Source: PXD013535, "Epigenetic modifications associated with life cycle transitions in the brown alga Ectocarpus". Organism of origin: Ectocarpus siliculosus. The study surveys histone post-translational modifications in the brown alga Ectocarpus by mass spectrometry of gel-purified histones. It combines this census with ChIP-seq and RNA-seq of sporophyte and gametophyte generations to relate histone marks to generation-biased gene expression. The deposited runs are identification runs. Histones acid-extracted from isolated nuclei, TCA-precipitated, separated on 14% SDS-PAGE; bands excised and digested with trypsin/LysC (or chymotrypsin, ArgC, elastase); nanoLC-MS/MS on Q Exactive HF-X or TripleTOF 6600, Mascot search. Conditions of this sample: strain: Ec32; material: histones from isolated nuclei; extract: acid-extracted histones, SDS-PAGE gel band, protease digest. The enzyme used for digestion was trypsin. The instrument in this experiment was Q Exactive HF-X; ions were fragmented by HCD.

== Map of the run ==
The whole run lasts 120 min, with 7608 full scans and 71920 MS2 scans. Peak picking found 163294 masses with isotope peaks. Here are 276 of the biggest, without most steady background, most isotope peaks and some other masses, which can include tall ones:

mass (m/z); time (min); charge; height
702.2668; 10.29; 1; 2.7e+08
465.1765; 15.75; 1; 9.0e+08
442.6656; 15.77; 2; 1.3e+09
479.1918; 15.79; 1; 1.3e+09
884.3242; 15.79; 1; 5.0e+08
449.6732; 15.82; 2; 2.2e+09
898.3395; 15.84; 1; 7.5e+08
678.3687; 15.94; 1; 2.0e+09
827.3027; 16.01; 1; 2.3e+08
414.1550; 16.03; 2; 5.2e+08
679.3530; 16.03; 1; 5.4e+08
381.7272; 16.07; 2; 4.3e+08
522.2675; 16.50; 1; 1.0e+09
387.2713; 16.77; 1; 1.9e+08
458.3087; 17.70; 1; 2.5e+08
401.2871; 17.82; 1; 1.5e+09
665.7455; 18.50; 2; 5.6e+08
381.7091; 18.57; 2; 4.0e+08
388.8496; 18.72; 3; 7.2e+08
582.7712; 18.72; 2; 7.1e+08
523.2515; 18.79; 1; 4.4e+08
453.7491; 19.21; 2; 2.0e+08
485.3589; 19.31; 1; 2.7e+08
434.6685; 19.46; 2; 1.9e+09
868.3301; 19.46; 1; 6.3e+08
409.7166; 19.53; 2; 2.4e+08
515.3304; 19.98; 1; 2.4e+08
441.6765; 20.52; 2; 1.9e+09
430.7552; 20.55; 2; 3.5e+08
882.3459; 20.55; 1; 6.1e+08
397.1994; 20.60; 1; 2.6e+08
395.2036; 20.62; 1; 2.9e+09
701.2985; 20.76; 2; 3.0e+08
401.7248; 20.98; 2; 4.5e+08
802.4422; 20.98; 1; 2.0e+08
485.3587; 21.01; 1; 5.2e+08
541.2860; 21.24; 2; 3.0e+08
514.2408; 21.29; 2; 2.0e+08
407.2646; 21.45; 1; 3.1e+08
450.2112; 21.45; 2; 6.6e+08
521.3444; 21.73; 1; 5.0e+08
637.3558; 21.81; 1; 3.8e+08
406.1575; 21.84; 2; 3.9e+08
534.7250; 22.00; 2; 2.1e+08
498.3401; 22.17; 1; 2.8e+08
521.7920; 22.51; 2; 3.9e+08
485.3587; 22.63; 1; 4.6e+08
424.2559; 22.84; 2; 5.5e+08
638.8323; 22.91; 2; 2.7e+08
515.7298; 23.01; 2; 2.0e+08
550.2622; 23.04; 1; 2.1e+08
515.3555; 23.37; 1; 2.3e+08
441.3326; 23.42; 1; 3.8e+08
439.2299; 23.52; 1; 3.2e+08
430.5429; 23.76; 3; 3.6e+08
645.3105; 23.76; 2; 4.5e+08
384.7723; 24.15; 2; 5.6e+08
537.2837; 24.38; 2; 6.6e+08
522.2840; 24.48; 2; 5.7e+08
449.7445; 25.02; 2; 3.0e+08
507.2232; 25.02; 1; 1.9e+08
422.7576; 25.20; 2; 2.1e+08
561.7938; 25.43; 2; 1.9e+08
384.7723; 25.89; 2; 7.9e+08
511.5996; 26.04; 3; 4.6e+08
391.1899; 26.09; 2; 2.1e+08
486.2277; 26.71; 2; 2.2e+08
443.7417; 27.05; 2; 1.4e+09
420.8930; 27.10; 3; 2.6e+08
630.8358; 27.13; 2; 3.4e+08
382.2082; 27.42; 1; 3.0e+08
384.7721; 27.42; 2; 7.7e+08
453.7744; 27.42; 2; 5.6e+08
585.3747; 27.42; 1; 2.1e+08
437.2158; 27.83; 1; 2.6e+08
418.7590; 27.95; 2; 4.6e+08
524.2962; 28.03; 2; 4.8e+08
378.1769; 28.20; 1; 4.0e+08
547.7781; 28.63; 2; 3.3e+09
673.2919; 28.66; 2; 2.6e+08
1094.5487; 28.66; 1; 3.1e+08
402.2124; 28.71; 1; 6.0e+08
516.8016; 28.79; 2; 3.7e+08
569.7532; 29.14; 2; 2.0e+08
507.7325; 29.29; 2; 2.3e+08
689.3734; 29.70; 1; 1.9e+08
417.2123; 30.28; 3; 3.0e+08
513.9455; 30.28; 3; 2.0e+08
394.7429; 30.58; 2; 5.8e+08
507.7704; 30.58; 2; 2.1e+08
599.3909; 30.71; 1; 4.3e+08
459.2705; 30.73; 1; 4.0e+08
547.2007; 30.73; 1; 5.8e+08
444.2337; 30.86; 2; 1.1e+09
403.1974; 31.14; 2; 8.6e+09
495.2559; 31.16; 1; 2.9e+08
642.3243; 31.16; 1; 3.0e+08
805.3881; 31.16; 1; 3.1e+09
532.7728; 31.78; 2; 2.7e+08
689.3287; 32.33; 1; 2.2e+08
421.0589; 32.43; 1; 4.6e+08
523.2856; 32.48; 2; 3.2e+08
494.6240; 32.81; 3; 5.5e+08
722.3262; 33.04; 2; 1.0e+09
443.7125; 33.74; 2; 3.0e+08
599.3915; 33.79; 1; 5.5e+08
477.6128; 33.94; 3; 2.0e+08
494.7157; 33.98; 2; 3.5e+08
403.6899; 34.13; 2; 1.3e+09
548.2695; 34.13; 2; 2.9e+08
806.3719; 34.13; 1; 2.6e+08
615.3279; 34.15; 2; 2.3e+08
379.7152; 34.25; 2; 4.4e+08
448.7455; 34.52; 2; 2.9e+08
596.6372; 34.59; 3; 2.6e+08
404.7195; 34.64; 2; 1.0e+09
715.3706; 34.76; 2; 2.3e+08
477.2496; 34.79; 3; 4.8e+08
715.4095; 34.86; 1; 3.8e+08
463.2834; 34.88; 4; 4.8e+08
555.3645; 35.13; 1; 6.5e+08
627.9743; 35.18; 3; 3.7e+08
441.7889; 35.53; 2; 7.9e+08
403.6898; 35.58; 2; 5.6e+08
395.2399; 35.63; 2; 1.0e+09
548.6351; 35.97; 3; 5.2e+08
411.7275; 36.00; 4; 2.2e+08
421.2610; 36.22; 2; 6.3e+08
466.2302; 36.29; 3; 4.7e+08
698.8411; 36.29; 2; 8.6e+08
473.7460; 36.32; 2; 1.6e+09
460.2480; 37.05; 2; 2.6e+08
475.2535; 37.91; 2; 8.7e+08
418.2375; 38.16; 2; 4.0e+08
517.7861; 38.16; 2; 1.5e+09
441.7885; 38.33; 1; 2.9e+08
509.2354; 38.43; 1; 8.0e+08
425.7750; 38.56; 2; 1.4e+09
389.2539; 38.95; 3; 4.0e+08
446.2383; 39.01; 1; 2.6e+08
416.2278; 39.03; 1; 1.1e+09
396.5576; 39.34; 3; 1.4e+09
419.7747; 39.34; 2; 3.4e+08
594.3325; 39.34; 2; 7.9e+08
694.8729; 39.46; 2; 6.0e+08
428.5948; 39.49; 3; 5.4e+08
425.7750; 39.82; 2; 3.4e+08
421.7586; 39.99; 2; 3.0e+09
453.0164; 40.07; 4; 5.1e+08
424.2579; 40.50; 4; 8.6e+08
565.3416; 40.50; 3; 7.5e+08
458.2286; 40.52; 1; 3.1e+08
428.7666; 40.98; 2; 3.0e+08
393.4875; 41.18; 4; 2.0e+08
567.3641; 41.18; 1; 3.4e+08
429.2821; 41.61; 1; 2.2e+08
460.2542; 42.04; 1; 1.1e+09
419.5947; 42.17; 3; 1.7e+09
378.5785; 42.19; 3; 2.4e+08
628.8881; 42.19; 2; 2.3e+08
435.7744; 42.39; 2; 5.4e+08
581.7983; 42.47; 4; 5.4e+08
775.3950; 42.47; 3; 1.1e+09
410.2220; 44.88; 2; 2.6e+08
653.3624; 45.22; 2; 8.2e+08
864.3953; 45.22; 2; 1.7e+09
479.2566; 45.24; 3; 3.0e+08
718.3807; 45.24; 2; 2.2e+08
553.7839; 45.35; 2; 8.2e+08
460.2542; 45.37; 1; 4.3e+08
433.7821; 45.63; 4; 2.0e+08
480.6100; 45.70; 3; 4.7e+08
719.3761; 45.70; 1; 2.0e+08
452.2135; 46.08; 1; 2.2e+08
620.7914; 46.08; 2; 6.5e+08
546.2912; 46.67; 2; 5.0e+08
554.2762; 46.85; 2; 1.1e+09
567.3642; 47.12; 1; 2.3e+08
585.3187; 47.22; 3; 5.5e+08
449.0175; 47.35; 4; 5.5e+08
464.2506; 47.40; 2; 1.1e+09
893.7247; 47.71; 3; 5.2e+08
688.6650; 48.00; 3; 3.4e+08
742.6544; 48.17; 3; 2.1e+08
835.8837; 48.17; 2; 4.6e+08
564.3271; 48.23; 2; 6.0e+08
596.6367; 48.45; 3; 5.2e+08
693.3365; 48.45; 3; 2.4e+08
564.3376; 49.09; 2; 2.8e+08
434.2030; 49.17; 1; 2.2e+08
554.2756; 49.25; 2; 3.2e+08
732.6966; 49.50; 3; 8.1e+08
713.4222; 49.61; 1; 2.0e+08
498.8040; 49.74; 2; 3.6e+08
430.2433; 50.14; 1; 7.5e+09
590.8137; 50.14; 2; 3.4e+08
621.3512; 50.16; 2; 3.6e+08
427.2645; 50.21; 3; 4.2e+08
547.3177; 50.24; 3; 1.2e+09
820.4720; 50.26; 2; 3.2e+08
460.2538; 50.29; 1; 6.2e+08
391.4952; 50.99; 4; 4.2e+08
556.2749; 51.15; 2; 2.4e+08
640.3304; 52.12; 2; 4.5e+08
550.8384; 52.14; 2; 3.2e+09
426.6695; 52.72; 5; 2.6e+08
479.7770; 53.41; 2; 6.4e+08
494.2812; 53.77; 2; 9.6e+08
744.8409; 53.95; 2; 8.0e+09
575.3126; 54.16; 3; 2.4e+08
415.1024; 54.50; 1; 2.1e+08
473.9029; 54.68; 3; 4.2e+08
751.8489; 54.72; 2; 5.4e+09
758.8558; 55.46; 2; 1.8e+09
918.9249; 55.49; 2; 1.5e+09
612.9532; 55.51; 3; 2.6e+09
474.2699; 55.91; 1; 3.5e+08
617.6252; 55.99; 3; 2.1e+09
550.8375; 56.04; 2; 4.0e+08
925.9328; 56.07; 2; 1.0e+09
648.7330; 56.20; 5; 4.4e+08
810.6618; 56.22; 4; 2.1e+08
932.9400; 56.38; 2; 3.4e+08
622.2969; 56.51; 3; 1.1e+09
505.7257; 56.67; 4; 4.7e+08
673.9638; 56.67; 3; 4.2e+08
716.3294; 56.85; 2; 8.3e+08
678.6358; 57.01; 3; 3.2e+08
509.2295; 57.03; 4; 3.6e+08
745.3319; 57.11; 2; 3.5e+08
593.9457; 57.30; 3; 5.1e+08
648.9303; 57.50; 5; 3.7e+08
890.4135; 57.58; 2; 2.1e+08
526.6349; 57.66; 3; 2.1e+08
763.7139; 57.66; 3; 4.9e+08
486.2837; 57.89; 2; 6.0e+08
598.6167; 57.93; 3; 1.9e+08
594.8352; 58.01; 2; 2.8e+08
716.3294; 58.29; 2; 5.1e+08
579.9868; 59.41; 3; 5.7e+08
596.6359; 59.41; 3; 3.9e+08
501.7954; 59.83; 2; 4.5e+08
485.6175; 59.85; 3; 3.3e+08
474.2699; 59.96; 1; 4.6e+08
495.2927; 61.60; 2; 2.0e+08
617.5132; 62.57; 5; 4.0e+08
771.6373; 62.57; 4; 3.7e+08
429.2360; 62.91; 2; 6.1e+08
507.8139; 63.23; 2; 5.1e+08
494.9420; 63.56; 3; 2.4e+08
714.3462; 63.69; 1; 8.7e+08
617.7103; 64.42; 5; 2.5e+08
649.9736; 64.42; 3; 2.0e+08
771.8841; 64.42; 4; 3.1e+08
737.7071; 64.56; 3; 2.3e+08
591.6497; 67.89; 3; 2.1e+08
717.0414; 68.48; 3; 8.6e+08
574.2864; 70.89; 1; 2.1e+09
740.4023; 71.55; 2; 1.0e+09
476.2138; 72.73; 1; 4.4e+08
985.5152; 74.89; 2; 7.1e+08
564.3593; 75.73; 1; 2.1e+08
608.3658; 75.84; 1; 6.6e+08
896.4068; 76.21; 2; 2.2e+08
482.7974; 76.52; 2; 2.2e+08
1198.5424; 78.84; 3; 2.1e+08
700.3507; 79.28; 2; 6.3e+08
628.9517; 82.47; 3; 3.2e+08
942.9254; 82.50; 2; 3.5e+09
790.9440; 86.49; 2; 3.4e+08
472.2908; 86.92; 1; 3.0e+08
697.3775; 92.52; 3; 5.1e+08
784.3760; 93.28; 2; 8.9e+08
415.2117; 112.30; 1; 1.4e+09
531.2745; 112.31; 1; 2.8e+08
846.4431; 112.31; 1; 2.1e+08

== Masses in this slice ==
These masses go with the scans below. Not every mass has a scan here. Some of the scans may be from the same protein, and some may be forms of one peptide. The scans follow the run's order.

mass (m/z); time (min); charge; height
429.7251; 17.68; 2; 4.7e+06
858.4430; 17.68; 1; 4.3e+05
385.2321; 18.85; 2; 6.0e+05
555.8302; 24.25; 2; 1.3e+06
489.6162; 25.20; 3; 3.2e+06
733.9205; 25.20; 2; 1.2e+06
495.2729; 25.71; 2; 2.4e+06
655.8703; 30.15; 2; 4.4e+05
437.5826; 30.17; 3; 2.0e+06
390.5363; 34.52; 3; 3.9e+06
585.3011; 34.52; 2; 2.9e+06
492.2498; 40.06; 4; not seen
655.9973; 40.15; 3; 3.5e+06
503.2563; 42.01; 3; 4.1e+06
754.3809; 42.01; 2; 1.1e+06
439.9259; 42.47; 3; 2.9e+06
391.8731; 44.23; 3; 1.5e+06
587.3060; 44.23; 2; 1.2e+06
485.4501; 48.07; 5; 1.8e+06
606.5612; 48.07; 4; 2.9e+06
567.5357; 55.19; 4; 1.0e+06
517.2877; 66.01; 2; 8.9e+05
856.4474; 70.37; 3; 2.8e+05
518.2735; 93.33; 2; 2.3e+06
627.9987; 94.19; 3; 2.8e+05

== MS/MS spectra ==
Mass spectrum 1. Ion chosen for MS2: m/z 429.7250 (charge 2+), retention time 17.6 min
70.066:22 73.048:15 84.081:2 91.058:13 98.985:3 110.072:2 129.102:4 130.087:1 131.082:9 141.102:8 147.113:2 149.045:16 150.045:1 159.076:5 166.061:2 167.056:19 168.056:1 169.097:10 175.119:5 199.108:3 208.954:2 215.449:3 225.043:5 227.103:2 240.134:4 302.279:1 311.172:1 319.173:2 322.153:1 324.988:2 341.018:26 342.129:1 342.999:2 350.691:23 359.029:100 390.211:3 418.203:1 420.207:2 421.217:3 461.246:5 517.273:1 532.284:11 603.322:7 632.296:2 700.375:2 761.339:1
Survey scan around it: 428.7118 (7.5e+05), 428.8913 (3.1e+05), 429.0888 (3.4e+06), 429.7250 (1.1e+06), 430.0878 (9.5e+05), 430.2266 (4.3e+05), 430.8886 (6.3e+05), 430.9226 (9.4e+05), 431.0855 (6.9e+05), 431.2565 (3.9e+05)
Peak annotations: 175.119 [y1+], 319.173 [y3+], 390.211 [y4+], 461.246 [y5+], 532.284 [y6+], 603.322 [y7+], 700.375 [y8+], 350.691 [y8++], 159.076 [b2+], 131.082 [a2+], 240.134 [internal APA], 311.172 [internal APAA], 70.066 [imm. P]
Suggested sequence: SAPAAAAGSR
Confidence: secure
Source protein: Sorting nexin 1 (SNX1, D8LM83)

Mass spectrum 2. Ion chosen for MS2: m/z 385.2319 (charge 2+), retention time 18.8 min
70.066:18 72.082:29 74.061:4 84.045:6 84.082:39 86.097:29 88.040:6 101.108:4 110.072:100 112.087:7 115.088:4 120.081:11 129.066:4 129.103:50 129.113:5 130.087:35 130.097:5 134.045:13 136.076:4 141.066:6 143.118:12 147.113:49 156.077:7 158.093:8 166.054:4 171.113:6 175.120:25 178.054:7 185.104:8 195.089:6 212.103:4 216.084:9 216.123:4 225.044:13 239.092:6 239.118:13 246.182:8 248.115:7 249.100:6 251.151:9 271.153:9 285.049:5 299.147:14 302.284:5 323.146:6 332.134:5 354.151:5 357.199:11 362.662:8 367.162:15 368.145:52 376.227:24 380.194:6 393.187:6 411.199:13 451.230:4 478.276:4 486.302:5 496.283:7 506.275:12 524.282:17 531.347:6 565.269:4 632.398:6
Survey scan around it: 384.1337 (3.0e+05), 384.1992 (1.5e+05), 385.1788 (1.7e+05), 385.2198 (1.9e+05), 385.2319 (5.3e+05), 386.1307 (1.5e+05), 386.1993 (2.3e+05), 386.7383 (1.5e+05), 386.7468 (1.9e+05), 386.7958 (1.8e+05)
Peak annotations: 147.113 [y1+], 246.182 [y2+], 531.347 [y5+], 632.398 [y6+], 239.118 [b2+], 411.199 [b4+], 524.282 [b5+], 129.103 [y1-H2O+], 130.087 [y1-NH3+], 393.187 [b4-H2O+], 506.275 [b5-H2O+], 376.227 [precursor-H2O++], 72.082 [imm. V], 74.061 [imm. T], 84.082 [imm. K-NH3], 86.097 [imm. L/I], 101.108 [imm. K], 110.072 [imm. H]
Suggested sequence: HTTALVK
Confidence: secure
Source protein: Sorting nexin 1 (SNX1, D8LM83)

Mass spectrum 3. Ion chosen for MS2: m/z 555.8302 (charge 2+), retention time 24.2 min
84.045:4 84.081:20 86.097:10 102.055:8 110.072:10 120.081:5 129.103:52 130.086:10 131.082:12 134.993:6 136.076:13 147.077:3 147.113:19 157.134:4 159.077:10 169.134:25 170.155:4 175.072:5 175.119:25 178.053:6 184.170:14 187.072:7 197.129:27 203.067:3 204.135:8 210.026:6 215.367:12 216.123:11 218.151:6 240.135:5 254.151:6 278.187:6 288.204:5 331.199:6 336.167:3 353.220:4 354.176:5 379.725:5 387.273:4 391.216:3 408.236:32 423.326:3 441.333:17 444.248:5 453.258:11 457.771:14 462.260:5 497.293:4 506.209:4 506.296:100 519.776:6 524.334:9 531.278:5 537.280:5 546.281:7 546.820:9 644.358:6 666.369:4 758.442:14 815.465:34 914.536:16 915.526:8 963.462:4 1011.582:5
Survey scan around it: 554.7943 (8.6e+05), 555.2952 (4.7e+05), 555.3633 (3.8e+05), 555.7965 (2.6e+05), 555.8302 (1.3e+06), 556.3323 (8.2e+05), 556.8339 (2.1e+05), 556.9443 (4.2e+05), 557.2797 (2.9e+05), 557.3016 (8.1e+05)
Peak annotations: 175.119 [y1+], 288.204 [y2+], 387.273 [y3+], 524.334 [y4+], 331.199 [y5++], 758.442 [y6+], 379.725 [y6++], 815.465 [y7+], 408.236 [y7++], 914.536 [y8+], 457.771 [y8++], 1011.582 [y9+], 506.296 [y9++], 197.129 [b2+], 353.220 [b4+], 644.358 [y5-NH3+], 278.187 [b3-H2O+], 169.134 [a2+], 546.820 [precursor-H2O++], 254.151 [internal PVG], 86.097 [imm. L/I], 110.072 [imm. H]
Suggested sequence: VPVGPHHVLR
Confidence: secure
Source protein: Sorting nexin 1 (SNX1, D8LM83)

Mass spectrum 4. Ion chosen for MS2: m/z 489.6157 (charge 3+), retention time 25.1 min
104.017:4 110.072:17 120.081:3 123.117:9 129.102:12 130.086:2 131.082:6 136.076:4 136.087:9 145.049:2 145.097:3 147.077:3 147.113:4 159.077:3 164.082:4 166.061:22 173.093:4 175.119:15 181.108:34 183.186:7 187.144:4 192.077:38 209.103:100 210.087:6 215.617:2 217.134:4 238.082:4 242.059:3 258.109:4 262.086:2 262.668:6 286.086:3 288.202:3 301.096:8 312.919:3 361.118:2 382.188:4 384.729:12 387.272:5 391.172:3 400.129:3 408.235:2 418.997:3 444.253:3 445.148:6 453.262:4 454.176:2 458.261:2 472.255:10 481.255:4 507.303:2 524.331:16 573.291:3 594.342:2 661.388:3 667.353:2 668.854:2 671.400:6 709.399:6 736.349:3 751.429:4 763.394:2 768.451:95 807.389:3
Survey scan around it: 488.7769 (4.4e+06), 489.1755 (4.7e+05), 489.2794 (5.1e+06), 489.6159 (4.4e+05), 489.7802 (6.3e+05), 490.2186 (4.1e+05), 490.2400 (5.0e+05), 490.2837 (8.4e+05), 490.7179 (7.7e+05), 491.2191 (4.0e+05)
Relative to scan 3, the neutral mass is about 356.18 Da heavier. Recurring here: scan 3's y1+, y2+, y3+, y4+ and y7++. Moved by the same mass: that scan's b4+ to 709.399 (b7+ here).
Peak annotations: 175.119 [y1+], 288.202 [y2+], 387.272 [y3+], 524.331 [y4+], 262.668 [y4++], 661.388 [y5+], 408.235 [y7++], 709.399 [b7+], 472.255 [b9++], 507.303 [y4-NH3+], 173.093 [a2+], 110.072 [imm. H]
Suggested sequence: AERVPVGPHHVLR
Confidence: secure
Source protein: Sorting nexin 1 (SNX1, D8LM83)

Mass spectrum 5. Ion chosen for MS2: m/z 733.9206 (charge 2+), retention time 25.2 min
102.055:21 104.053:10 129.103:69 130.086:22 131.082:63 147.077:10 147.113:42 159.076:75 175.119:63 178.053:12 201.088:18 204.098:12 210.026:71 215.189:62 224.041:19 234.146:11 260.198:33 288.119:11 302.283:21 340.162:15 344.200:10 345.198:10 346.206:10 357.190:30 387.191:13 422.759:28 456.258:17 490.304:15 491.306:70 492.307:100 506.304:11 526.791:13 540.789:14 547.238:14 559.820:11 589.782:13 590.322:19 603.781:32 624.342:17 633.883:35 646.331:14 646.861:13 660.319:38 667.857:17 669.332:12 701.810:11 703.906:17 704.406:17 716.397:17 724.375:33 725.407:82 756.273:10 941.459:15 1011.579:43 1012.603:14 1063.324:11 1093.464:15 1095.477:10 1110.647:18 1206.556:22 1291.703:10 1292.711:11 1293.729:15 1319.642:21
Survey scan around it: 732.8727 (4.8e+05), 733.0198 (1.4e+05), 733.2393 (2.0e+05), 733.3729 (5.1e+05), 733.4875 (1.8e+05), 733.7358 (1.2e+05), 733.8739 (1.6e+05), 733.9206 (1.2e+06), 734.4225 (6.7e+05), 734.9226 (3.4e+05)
Against scan 3, this peptide measures about 356.18 Da heavier. Shared peaks include that scan's y1+, y9+ and y9++.
Peak annotations: 175.119 [y1+], 1011.579 [y9+], 506.304 [y9++], 1110.647 [y10+], 633.883 [y11++], 201.088 [b2+], 357.190 [b3+], 456.258 [b4+], 540.789 [b10++], 590.322 [b11++], 1292.711 [b12+], 646.861 [b12++], 340.162 [b3-NH3+], 725.407 [precursor-NH3++], 102.055 [imm. E]
Suggested sequence: AERVPVGPHHVLR
Confidence: secure
Source protein: Sorting nexin 1 (SNX1, D8LM83)

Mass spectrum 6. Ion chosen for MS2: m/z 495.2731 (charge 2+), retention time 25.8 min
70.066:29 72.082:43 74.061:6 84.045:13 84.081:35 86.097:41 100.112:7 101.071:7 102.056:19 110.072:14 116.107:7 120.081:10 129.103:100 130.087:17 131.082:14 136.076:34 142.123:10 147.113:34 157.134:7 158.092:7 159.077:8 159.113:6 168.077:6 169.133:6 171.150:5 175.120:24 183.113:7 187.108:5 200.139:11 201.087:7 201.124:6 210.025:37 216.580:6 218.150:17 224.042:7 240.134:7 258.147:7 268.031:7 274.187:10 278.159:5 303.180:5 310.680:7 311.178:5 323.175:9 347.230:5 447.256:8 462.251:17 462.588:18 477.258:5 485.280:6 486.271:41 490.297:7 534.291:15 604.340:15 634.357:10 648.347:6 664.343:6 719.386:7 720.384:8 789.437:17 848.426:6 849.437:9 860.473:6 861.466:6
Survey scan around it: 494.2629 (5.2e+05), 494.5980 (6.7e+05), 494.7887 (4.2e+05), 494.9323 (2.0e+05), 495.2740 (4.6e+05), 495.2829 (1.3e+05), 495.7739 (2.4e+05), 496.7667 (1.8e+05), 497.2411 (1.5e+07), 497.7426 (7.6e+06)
Peak annotations: no assignments
Suggested sequence: no confident match
A peptide near this m/z would explain some peaks: IRQSYAEVSATQK, charge 3, m/z 494.26; its peaks: 147.113 [y1+], 447.256 [y4+], 485.280 [b4+], 534.291 [y5+], 648.347 [b5+], 719.386 [b6+], 848.426 [b7+]

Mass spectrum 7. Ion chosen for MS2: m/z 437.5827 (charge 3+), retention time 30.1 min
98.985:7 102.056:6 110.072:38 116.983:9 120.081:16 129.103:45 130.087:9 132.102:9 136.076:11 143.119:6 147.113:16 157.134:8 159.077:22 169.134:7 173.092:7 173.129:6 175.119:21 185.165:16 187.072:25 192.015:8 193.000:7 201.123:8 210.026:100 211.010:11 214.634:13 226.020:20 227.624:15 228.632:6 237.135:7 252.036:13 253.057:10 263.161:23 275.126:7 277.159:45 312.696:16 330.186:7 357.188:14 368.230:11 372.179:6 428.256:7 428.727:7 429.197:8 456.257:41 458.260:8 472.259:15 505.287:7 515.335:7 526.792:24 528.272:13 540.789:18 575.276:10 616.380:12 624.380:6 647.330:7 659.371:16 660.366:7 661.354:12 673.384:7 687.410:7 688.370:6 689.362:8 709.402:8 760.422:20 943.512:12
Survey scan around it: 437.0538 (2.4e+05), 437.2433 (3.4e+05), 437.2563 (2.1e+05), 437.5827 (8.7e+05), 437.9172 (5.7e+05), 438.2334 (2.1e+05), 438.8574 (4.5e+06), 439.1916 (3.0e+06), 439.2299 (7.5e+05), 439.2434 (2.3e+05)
Against scan 4, the neutral mass is about 156.10 Da lighter. Recurring here: that scan's b7+ and b9++. Shifted by that mass, divided by the ion's charge: that scan's y2+ to 132.102 (y1+ here), y4+ to 368.230 (y3+ here), y5+ to 505.287 (y4+ here), y7++ to 330.186 (y6++ here).
Peak annotations: 132.102 [y1+], 368.230 [y3+], 505.287 [y4+], 330.186 [y6++], 357.188 [b3+], 456.257 [b4+], 228.632 [b4++], 277.159 [b5++], 709.402 [b7+], 943.512 [b9+], 472.259 [b9++], 540.789 [b10++], 173.092 [a2+], 372.179 [internal PHH], 429.197 [internal GPHH], 102.056 [imm. E], 110.072 [imm. H]
Suggested sequence: AERVPVGPHHVL
Confidence: secure
Source protein: Sorting nexin 1 (SNX1, D8LM83)

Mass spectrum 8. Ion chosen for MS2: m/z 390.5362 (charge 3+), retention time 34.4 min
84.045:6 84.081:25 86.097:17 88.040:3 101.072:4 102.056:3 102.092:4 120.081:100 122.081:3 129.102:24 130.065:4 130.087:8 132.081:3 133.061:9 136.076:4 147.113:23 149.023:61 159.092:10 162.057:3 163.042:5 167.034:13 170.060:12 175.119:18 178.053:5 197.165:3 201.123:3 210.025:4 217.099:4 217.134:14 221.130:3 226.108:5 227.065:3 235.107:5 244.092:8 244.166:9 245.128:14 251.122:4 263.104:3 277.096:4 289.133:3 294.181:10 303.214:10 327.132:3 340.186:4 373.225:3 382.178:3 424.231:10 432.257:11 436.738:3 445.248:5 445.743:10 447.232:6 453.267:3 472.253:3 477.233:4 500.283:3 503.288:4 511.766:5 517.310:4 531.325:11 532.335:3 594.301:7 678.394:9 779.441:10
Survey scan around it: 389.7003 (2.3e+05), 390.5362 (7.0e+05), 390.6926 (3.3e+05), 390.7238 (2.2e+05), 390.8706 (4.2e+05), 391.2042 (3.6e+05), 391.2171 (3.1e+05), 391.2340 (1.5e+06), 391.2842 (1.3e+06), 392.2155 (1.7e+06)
Peak annotations: 175.119 [y1+], 303.214 [y2+], 432.257 [y3+], 531.325 [y4+], 678.394 [y5+], 779.441 [y6+], 511.766 [y8++], 263.104 [b2+], 445.248 [y7-H2O++], 445.743 [y7-NH3++], 235.107 [a2+], 477.233 [internal TFVE], 84.045 [imm. E-H2O], 84.081 [imm. K-NH3], 88.040 [imm. D], 101.072 [imm. Q], 102.056 [imm. E], 120.081 [imm. F]
Suggested sequence: FDQTFVEKR
Confidence: secure
Source protein: Sorting nexin 1 (SNX1, D8LM83)

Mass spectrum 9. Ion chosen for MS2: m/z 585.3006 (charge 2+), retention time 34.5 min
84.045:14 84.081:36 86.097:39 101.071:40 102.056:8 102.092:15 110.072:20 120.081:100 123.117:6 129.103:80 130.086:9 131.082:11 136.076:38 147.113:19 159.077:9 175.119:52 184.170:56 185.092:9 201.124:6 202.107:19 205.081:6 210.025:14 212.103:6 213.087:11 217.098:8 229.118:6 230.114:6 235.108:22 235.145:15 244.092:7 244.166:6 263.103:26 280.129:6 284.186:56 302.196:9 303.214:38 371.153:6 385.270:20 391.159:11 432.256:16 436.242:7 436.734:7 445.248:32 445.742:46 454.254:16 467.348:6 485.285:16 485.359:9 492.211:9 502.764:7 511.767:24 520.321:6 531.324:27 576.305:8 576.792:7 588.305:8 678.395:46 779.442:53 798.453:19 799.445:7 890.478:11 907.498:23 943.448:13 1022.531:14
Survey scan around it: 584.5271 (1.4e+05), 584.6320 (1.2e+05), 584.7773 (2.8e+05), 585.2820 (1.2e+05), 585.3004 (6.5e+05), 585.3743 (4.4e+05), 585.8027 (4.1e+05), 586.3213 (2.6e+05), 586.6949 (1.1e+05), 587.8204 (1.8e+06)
Same neutral mass as scan 8, at another charge and at about the same time. The peaks in common include scan 8's b2+, y1+, y2+, y3+, y4+, y5+, y6+ and y8++.
Peak annotations: 175.119 [y1+], 303.214 [y2+], 432.256 [y3+], 531.324 [y4+], 678.395 [y5+], 779.442 [y6+], 907.498 [y7+], 454.254 [y7++], 1022.531 [y8+], 511.767 [y8++], 263.103 [b2+], 391.159 [b3+], 492.211 [b4+], 890.478 [y7-NH3+], 445.248 [y7-H2O++], 445.742 [y7-NH3++], 502.764 [y8-H2O++], 235.108 [a2+], 576.792 [precursor-NH3++], 201.124 [internal VE-CO], 212.103 [internal QT-H2O], 229.118 [internal VE], 230.114 [internal QT], 244.092 [internal DQ], 84.045 [imm. E-H2O], 84.081 [imm. K-NH3], 101.071 [imm. Q], 102.056 [imm. E], 120.081 [imm. F]
Suggested sequence: FDQTFVEKR
Confidence: secure
Source protein: Sorting nexin 1 (SNX1, D8LM83)

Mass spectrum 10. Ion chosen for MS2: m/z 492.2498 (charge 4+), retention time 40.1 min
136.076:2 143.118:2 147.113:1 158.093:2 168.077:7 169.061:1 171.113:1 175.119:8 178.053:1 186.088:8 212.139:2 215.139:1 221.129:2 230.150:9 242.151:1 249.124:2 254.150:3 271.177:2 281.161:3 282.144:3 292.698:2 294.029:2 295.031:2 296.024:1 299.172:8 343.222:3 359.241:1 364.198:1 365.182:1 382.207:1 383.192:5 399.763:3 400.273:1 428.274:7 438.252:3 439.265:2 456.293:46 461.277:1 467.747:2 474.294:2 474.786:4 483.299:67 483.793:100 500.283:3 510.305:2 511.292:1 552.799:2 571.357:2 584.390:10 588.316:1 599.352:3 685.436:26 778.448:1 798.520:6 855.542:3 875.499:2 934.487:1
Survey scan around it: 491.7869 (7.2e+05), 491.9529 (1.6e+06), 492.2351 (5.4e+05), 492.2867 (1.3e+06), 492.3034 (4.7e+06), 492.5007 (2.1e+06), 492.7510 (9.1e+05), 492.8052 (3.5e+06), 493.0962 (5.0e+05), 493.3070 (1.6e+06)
Peak annotations: 147.113 [y1+], 934.487 [y8+], 467.747 [y8++], 552.799 [y10++], 588.316 [y11++], 249.124 [b2+], 221.129 [a2+]
Suggested sequence: TFLQADDAGLADTKDKEK
Confidence: probable
Source protein: Sorting nexin 1 (SNX1, D8LM83)

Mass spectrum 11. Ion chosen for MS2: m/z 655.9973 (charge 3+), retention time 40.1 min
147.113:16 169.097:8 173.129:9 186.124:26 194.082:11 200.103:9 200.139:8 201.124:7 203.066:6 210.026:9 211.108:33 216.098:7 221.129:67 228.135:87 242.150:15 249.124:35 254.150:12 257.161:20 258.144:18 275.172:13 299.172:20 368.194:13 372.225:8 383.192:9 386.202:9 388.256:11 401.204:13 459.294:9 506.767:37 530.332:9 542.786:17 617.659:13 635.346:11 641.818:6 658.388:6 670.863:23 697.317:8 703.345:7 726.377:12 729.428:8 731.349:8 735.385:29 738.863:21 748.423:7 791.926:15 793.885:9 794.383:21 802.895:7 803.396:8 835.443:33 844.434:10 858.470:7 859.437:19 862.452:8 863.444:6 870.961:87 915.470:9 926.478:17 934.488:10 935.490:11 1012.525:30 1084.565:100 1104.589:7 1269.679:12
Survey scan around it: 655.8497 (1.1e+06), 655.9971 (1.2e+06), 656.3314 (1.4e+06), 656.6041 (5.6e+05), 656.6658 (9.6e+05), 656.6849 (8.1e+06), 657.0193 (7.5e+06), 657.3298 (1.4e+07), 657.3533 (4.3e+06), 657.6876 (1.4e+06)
The same neutral mass as scan 10, in a different charge state and at about the same time. Recurring here: scan 10's b2+, y1+ and y8+.
Peak annotations: 147.113 [y1+], 748.423 [y6+], 863.444 [y7+], 934.488 [y8+], 1104.589 [y10+], 703.345 [y13++], 738.863 [y14++], 802.895 [y15++], 859.437 [y16++], 249.124 [b2+], 258.144 [y2-H2O+], 793.885 [y15-H2O++], 794.383 [y15-NH3++], 221.129 [a2+], 242.150 [internal AGL], 372.225 [internal KDK], 401.204 [internal LADT], 803.396 [y15++ 13C], 935.490 [y8+ 13C]
Suggested sequence: TFLQADDAGLADTKDKEK
Confidence: secure
Source protein: Sorting nexin 1 (SNX1, D8LM83)

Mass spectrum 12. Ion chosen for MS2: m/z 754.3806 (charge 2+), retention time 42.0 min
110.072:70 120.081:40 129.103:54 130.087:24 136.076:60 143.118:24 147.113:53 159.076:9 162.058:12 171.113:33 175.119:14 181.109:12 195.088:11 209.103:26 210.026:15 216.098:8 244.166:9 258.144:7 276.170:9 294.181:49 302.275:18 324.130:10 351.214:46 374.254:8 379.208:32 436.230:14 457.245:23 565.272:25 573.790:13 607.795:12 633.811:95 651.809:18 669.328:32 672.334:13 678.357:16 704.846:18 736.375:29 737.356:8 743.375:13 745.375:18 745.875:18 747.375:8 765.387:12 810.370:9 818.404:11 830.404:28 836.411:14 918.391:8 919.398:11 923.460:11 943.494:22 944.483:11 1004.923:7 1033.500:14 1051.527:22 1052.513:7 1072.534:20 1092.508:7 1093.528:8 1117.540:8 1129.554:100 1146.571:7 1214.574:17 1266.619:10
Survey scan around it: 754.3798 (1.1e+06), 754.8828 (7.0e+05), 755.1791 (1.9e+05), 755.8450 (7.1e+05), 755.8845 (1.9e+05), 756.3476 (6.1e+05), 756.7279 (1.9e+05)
Peak annotations: 147.113 [y1+], 294.181 [y2+], 457.245 [y3+], 672.334 [y5+], 743.375 [y6+], 830.404 [y7+], 943.494 [y8+], 1072.534 [y9+], 1129.554 [y10+], 1266.619 [y11+], 633.811 [y11++], 669.328 [y12++], 704.846 [y13++], 171.113 [b2+], 379.208 [b4+], 436.230 [b5+], 565.272 [b6+], 678.357 [b7+], 765.387 [b8+], 923.460 [b10+], 1051.527 [b11+], 1214.574 [b12+], 607.795 [b12++], 129.103 [y1-H2O+], 130.087 [y1-NH3+], 276.170 [y2-H2O+], 747.375 [b8-H2O+], 1033.500 [b11-H2O+], 143.118 [a2+], 351.214 [a4+], 745.375 [precursor-H2O++], 745.875 [precursor-NH3++], 159.076 [internal SA], 181.109 [internal AH-CO], 195.088 [internal HG], 209.103 [internal AH], 216.098 [internal SQ], 324.130 [internal HGE], 110.072 [imm. H], 120.081 [imm. F], 136.076 [imm. Y]
Suggested sequence: VAAHGELSASQYFK
Confidence: secure
Source protein: Sorting nexin 1 (SNX1, D8LM83)

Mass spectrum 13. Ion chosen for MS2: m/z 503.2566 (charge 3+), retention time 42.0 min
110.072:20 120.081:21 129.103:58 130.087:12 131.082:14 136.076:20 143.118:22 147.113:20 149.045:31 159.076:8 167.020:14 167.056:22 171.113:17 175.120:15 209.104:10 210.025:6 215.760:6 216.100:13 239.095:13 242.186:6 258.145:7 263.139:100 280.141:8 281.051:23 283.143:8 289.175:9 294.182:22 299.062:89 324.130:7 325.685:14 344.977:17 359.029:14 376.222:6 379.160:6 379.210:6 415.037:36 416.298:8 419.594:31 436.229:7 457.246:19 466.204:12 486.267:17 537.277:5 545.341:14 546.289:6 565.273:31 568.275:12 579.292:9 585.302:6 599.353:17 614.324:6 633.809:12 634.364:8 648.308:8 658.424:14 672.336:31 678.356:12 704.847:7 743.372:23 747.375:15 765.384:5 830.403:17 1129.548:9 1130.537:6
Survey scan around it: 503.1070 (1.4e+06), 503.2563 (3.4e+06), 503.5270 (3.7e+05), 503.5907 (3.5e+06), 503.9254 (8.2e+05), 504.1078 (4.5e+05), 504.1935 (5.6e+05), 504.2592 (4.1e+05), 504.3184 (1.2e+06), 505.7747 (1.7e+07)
The same neutral mass as scan 12, at another charge and at about the same time. Recurring here: scan 12's y2+, y3+, y5+, y6+, y7+, y10+, y11++ and y13++.
Peak annotations: 147.113 [y1+], 294.182 [y2+], 457.246 [y3+], 585.302 [y4+], 672.336 [y5+], 743.372 [y6+], 830.403 [y7+], 1129.548 [y10+], 633.809 [y11++], 704.847 [y13++], 171.113 [b2+], 379.210 [b4+], 436.229 [b5+], 565.273 [b6+], 283.143 [b6++], 678.356 [b7+], 765.384 [b8+], 129.103 [y1-H2O+], 130.087 [y1-NH3+], 568.275 [y4-NH3+], 747.375 [b8-H2O+], 143.118 [a2+], 537.277 [a6+], 280.141 [internal AAH], 324.130 [internal HGE], 379.160 [internal SQY], 110.072 [imm. H], 120.081 [imm. F], 136.076 [imm. Y]
Suggested sequence: VAAHGELSASQYFK
Confidence: secure
Source protein: Sorting nexin 1 (SNX1, D8LM83)

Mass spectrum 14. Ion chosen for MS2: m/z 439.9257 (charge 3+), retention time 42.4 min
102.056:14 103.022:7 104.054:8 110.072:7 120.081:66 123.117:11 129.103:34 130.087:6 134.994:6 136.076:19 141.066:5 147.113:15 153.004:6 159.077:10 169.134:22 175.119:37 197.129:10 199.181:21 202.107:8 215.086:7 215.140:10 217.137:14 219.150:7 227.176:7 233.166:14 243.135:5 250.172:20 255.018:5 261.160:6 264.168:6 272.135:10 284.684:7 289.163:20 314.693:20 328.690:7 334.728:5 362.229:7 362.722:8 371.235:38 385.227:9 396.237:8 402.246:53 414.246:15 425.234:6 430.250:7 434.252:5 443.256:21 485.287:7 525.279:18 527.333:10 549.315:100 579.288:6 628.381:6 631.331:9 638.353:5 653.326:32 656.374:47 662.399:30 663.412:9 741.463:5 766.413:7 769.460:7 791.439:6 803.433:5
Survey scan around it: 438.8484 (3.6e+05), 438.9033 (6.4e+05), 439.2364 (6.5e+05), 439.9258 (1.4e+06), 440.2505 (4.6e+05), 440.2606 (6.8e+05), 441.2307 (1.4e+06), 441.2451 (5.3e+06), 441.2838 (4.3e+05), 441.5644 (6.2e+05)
Peak annotations: 175.119 [y1+], 289.163 [y2+], 402.246 [y3+], 549.315 [y4+], 662.399 [y5+], 791.439 [y6+], 414.246 [b3+], 527.333 [b4+], 264.168 [b4++], 656.374 [b5+], 328.690 [b5++], 769.460 [b6+], 272.135 [y2-NH3+], 396.237 [b3-H2O+], 628.381 [a5+], 741.463 [a6+], 434.252 [precursor-NH3+++], 215.140 [internal EL-CO], 233.166 [internal IF-CO], 243.135 [internal EL], 261.160 [internal IF], 102.056 [imm. E], 120.081 [imm. F]
Suggested sequence: RKELEIFLNR
Confidence: secure
Source protein: Sorting nexin 1 (SNX1, D8LM83)

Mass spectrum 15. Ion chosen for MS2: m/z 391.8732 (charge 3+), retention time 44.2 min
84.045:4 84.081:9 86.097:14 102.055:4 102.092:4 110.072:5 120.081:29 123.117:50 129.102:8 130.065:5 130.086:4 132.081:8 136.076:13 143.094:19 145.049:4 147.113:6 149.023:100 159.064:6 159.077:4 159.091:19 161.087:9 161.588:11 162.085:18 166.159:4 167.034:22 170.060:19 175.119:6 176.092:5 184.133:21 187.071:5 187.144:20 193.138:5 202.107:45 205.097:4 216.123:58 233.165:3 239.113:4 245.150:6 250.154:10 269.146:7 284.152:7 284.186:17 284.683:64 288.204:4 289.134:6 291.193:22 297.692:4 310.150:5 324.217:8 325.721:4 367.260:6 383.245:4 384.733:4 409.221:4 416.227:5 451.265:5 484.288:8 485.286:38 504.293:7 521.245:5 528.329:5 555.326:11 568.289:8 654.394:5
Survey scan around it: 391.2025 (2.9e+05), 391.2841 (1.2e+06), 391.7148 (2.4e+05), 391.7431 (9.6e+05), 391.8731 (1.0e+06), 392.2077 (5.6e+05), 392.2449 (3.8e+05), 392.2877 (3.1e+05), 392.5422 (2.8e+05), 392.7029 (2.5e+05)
Peak annotations: 147.113 [y1+], 383.245 [y3+], 484.288 [y4+], 555.326 [y5+], 654.394 [y6+], 129.102 [y1-H2O+], 130.086 [y1-NH3+], 84.045 [imm. E-H2O], 84.081 [imm. K-NH3], 102.055 [imm. E], 110.072 [imm. H], 120.081 [imm. F], 159.091 [imm. W]
Suggested sequence: WFGEVATHVK
Confidence: probable
Source protein: Sorting nexin 1 (SNX1, D8LM83)

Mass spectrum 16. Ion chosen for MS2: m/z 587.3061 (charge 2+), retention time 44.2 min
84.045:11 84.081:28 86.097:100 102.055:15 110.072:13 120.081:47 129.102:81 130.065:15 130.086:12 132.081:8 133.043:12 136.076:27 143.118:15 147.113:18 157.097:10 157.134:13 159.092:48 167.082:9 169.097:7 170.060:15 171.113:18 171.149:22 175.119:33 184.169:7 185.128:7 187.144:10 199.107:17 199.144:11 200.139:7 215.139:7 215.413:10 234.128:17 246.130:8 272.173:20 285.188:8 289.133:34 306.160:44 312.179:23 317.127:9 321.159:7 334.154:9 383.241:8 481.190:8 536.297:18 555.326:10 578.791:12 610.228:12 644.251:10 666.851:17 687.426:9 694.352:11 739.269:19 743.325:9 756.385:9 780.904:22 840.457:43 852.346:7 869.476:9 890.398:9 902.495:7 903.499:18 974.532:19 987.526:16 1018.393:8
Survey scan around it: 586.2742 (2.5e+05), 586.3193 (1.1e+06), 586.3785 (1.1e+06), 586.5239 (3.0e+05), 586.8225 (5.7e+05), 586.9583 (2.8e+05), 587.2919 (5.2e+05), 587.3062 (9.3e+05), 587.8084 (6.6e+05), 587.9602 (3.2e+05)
The same neutral mass as scan 15, at another charge and at about the same time. Recurring here: scan 15's y1+, y3+ and y5+.
Peak annotations: 147.113 [y1+], 383.241 [y3+], 555.326 [y5+], 840.457 [y8+], 987.526 [y9+], 334.154 [b2+], 129.102 [y1-H2O+], 130.086 [y1-NH3+], 306.160 [a2+], 578.791 [precursor-NH3++], 84.045 [imm. E-H2O], 84.081 [imm. K-NH3], 102.055 [imm. E], 110.072 [imm. H], 120.081 [imm. F], 159.092 [imm. W]
Suggested sequence: WFGEVATHVK
Confidence: secure
Source protein: Sorting nexin 1 (SNX1, D8LM83)

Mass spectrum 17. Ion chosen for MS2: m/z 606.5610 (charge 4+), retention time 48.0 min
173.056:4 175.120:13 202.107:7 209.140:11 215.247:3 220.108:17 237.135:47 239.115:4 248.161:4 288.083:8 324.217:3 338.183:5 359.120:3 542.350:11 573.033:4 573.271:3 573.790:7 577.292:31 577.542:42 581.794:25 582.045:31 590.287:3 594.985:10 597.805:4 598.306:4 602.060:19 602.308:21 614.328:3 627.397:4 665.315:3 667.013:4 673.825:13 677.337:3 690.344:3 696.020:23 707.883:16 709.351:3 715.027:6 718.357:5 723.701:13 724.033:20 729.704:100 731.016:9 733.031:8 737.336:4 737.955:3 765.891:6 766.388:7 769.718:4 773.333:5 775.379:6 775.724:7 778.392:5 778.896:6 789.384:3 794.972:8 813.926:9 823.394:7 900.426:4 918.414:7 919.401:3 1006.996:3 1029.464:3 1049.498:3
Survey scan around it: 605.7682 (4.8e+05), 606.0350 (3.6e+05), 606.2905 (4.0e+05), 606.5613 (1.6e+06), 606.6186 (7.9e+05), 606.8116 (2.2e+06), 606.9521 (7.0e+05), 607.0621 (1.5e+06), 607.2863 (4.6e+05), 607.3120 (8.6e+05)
Peak annotations: 175.120 [y1+], 707.883 [y11++], 813.926 [y13++], 594.985 [y14+++], 667.013 [y16+++], 696.020 [y17+++], 729.704 [y18+++], 581.794 [y19++++], 237.135 [b2+], 338.183 [b3+], 627.397 [y5-NH3+], 209.140 [a2+], 602.060 [precursor-H2O++++], 602.308 [precursor-NH3++++], 239.115 [internal HT], 582.045 [y19++++ 13C]
Suggested sequence: VHTSTDRPDFQYGQFTVIRR
Confidence: probable
Source protein: Sorting nexin 1 (SNX1, D8LM83)

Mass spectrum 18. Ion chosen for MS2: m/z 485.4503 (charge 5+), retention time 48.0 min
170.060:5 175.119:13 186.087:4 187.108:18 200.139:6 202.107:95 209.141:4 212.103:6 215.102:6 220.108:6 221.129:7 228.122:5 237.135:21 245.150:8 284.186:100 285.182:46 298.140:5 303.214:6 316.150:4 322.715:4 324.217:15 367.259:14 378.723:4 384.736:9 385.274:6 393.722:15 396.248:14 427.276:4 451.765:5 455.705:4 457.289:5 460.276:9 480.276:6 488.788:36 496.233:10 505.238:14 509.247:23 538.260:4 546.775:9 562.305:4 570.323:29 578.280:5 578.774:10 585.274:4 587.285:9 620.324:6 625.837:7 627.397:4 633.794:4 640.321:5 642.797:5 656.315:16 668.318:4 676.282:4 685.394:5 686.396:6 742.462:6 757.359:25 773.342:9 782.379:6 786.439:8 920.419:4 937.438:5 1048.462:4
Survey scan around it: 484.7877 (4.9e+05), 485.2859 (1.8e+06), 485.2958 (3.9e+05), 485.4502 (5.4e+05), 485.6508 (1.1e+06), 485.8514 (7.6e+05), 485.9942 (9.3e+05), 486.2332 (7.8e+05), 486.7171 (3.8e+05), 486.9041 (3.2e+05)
Peak annotations: 175.119 [y1+], 322.715 [y5++], 396.248 [y6++], 460.276 [y7++], 488.788 [y8++], 570.323 [y9++], 237.135 [b2+], 505.238 [b9++], 578.774 [b10++], 642.797 [b11++], 427.276 [y3-NH3+], 627.397 [y5-NH3+], 451.765 [y7-NH3++], 480.276 [y8-NH3++], 625.837 [y10-NH3++], 496.233 [b9-H2O++], 633.794 [b11-H2O++], 209.141 [a2+]
Suggested sequence: VHTSTDRPDFQYGQFTVIRR
Confidence: probable
Source protein: Sorting nexin 1 (SNX1, D8LM83)

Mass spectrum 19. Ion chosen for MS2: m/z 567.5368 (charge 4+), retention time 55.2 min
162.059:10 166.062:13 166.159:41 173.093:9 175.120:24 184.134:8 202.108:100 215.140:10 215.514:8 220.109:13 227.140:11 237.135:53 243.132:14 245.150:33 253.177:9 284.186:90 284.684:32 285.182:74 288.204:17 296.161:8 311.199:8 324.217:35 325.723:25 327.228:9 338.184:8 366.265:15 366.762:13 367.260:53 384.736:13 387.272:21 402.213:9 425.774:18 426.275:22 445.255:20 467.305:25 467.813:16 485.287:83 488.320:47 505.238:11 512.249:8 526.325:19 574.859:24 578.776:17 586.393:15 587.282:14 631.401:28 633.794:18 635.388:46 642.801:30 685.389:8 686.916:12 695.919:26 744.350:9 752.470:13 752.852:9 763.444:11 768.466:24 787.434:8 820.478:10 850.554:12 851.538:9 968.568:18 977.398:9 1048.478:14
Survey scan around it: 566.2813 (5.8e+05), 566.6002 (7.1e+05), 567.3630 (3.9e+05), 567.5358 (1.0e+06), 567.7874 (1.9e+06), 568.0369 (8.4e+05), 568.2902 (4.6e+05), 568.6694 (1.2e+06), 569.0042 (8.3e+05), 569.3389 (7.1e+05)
Compared with scan 17, this peptide measures about 156.10 Da lighter. Recurring here: that scan's b2+, b3+ and y1+.
Peak annotations: 175.120 [y1+], 288.204 [y2+], 387.272 [y3+], 488.320 [y4+], 635.388 [y5+], 763.444 [y6+], 820.478 [y7+], 237.135 [b2+], 338.184 [b3+], 505.238 [b9++], 578.776 [b10++], 642.801 [b11++], 752.852 [b13++], 633.794 [b11-H2O++]
Suggested sequence: VHTSTDRPDFQYGQFTVIR
Confidence: secure
Source protein: Sorting nexin 1 (SNX1, D8LM83)

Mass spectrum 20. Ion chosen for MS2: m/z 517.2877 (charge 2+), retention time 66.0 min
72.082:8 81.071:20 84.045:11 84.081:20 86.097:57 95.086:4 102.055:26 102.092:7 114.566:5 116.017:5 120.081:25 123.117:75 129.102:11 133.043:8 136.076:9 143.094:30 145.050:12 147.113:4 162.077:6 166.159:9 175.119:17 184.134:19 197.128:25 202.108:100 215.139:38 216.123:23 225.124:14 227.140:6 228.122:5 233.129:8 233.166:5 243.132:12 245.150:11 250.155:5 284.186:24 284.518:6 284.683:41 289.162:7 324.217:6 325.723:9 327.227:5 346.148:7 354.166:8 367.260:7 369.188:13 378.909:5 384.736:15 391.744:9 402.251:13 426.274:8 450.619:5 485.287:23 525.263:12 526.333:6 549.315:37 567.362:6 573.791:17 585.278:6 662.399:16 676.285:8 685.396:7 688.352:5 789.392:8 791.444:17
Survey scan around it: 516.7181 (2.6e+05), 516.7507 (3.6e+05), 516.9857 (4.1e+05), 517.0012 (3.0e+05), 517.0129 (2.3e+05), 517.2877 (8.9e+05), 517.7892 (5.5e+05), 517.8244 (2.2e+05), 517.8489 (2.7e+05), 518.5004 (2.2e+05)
Compared with scan 14, the neutral mass is about 284.19 Da lighter. The peaks in common include scan 14's y1+, y2+, y3+, y4+, y5+ and y6+. Shifted by that mass: that scan's b4+ to 243.132 (b2+ here).
Peak annotations: 175.119 [y1+], 289.162 [y2+], 402.251 [y3+], 549.315 [y4+], 662.399 [y5+], 791.444 [y6+], 243.132 [b2+], 225.124 [b2-H2O+], 354.166 [b3-H2O+], 102.055 [a1+], 215.139 [a2+], 84.045 [imm. E-H2O], 86.097 [imm. L/I], 120.081 [imm. F]
Suggested sequence: ELEIFLNR
Confidence: secure
Source protein: Sorting nexin 1 (SNX1, D8LM83)

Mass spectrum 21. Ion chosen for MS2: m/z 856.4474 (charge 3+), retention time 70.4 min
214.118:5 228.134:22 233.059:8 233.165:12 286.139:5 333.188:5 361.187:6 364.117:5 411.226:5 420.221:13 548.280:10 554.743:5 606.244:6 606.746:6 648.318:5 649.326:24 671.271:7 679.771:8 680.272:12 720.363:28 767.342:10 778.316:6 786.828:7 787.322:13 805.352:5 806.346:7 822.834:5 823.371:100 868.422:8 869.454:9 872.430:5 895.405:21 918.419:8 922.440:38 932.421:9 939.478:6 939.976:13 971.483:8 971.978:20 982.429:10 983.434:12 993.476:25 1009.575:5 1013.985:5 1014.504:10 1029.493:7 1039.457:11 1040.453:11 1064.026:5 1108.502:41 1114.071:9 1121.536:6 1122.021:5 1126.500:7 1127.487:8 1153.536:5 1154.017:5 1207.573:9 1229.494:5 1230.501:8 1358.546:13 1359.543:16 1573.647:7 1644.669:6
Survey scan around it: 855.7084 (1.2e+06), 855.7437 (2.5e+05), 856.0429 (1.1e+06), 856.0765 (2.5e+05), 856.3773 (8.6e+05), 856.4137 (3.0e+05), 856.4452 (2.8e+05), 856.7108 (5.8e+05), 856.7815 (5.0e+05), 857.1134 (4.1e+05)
Peak annotations: no assignments
Suggested sequence: unknown

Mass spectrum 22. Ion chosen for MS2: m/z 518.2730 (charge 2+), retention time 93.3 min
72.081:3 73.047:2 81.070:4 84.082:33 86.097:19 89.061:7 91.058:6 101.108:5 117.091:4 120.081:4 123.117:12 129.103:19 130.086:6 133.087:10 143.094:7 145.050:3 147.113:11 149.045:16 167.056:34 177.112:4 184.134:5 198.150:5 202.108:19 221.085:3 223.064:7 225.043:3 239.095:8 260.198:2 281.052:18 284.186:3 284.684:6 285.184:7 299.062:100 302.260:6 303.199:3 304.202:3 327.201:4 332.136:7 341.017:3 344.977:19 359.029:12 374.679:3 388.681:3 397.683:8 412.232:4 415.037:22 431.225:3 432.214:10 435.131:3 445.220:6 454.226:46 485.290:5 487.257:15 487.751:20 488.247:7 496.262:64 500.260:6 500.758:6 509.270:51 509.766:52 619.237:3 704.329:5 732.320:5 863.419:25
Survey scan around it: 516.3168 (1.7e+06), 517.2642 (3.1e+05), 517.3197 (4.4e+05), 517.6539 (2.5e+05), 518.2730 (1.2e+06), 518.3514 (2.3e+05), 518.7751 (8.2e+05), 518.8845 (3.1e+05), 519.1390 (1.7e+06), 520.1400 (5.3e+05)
Peak annotations: no assignments
Suggested sequence: unidentified

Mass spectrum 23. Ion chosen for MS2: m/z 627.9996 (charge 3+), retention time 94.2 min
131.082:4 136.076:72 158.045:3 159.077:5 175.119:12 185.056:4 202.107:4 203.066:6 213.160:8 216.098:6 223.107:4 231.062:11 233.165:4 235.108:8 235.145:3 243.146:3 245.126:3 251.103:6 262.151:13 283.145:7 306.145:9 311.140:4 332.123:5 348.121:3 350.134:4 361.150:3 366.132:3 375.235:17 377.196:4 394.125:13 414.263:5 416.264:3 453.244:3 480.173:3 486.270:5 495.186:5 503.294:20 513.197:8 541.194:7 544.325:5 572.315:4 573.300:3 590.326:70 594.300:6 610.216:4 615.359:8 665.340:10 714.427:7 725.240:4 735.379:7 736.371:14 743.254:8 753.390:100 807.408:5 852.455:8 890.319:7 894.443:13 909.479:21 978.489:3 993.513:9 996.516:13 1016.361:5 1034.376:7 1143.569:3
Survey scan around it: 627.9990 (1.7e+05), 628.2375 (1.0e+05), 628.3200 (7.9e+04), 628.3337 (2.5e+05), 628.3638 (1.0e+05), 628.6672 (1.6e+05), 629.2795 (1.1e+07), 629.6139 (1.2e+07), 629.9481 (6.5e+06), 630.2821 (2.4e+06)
Peak annotations: 175.119 [y1+], 594.300 [y5+], 665.340 [y6+], 736.371 [y7+], 807.408 [y8+], 894.443 [y9+], 993.513 [y10+], 159.077 [b2+], 306.145 [b3+], 131.082 [a2+]
Suggested sequence: SAFIGAAASIVSAAASNAFR
Confidence: probable
Source protein: Mitochondrial carrier protein (Esi_0294_0024, D7FVK5)

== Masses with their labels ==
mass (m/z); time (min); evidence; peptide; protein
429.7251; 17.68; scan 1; SAPAAAAGSR; SNX1
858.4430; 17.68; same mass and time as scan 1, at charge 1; SAPAAAAGSR; SNX1
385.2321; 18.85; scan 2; HTTALVK; SNX1
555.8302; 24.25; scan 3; VPVGPHHVLR; SNX1
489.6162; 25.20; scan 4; AERVPVGPHHVLR; SNX1
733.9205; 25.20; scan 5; AERVPVGPHHVLR; SNX1
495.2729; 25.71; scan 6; unknown; -
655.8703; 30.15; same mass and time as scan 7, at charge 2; AERVPVGPHHVL; SNX1
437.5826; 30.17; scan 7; AERVPVGPHHVL; SNX1
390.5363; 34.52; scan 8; FDQTFVEKR; SNX1
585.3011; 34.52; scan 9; FDQTFVEKR; SNX1
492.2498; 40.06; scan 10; TFLQADDAGLADTKDKEK; SNX1
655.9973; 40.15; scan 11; TFLQADDAGLADTKDKEK; SNX1
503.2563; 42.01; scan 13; VAAHGELSASQYFK; SNX1
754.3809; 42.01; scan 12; VAAHGELSASQYFK; SNX1
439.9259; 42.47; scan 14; RKELEIFLNR; SNX1
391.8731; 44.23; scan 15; WFGEVATHVK; SNX1
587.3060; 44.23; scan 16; WFGEVATHVK; SNX1
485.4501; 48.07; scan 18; VHTSTDRPDFQYGQFTVIRR; SNX1
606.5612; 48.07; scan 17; VHTSTDRPDFQYGQFTVIRR; SNX1
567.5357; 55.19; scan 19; VHTSTDRPDFQYGQFTVIR; SNX1
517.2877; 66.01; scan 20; ELEIFLNR; SNX1
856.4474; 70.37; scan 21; unknown; -
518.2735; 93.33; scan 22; unknown; -
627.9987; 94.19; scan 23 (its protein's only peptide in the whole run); SAFIGAAASIVSAAASNAFR; Mitochondrial carrier protein (D7FVK5) (rests on one peptide)

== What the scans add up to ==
- Scans 1, 2, 3, 4, 5, 7, 8, 9, 10, 11, 12, 13, 14, 15, 16, 17, 18, 19 and 20: 13 peptides of Sorting nexin 1 (SNX1, D8LM83). These scans cover residues 20-29, 52-71, 103-176 and 217-223 of its 434 residues.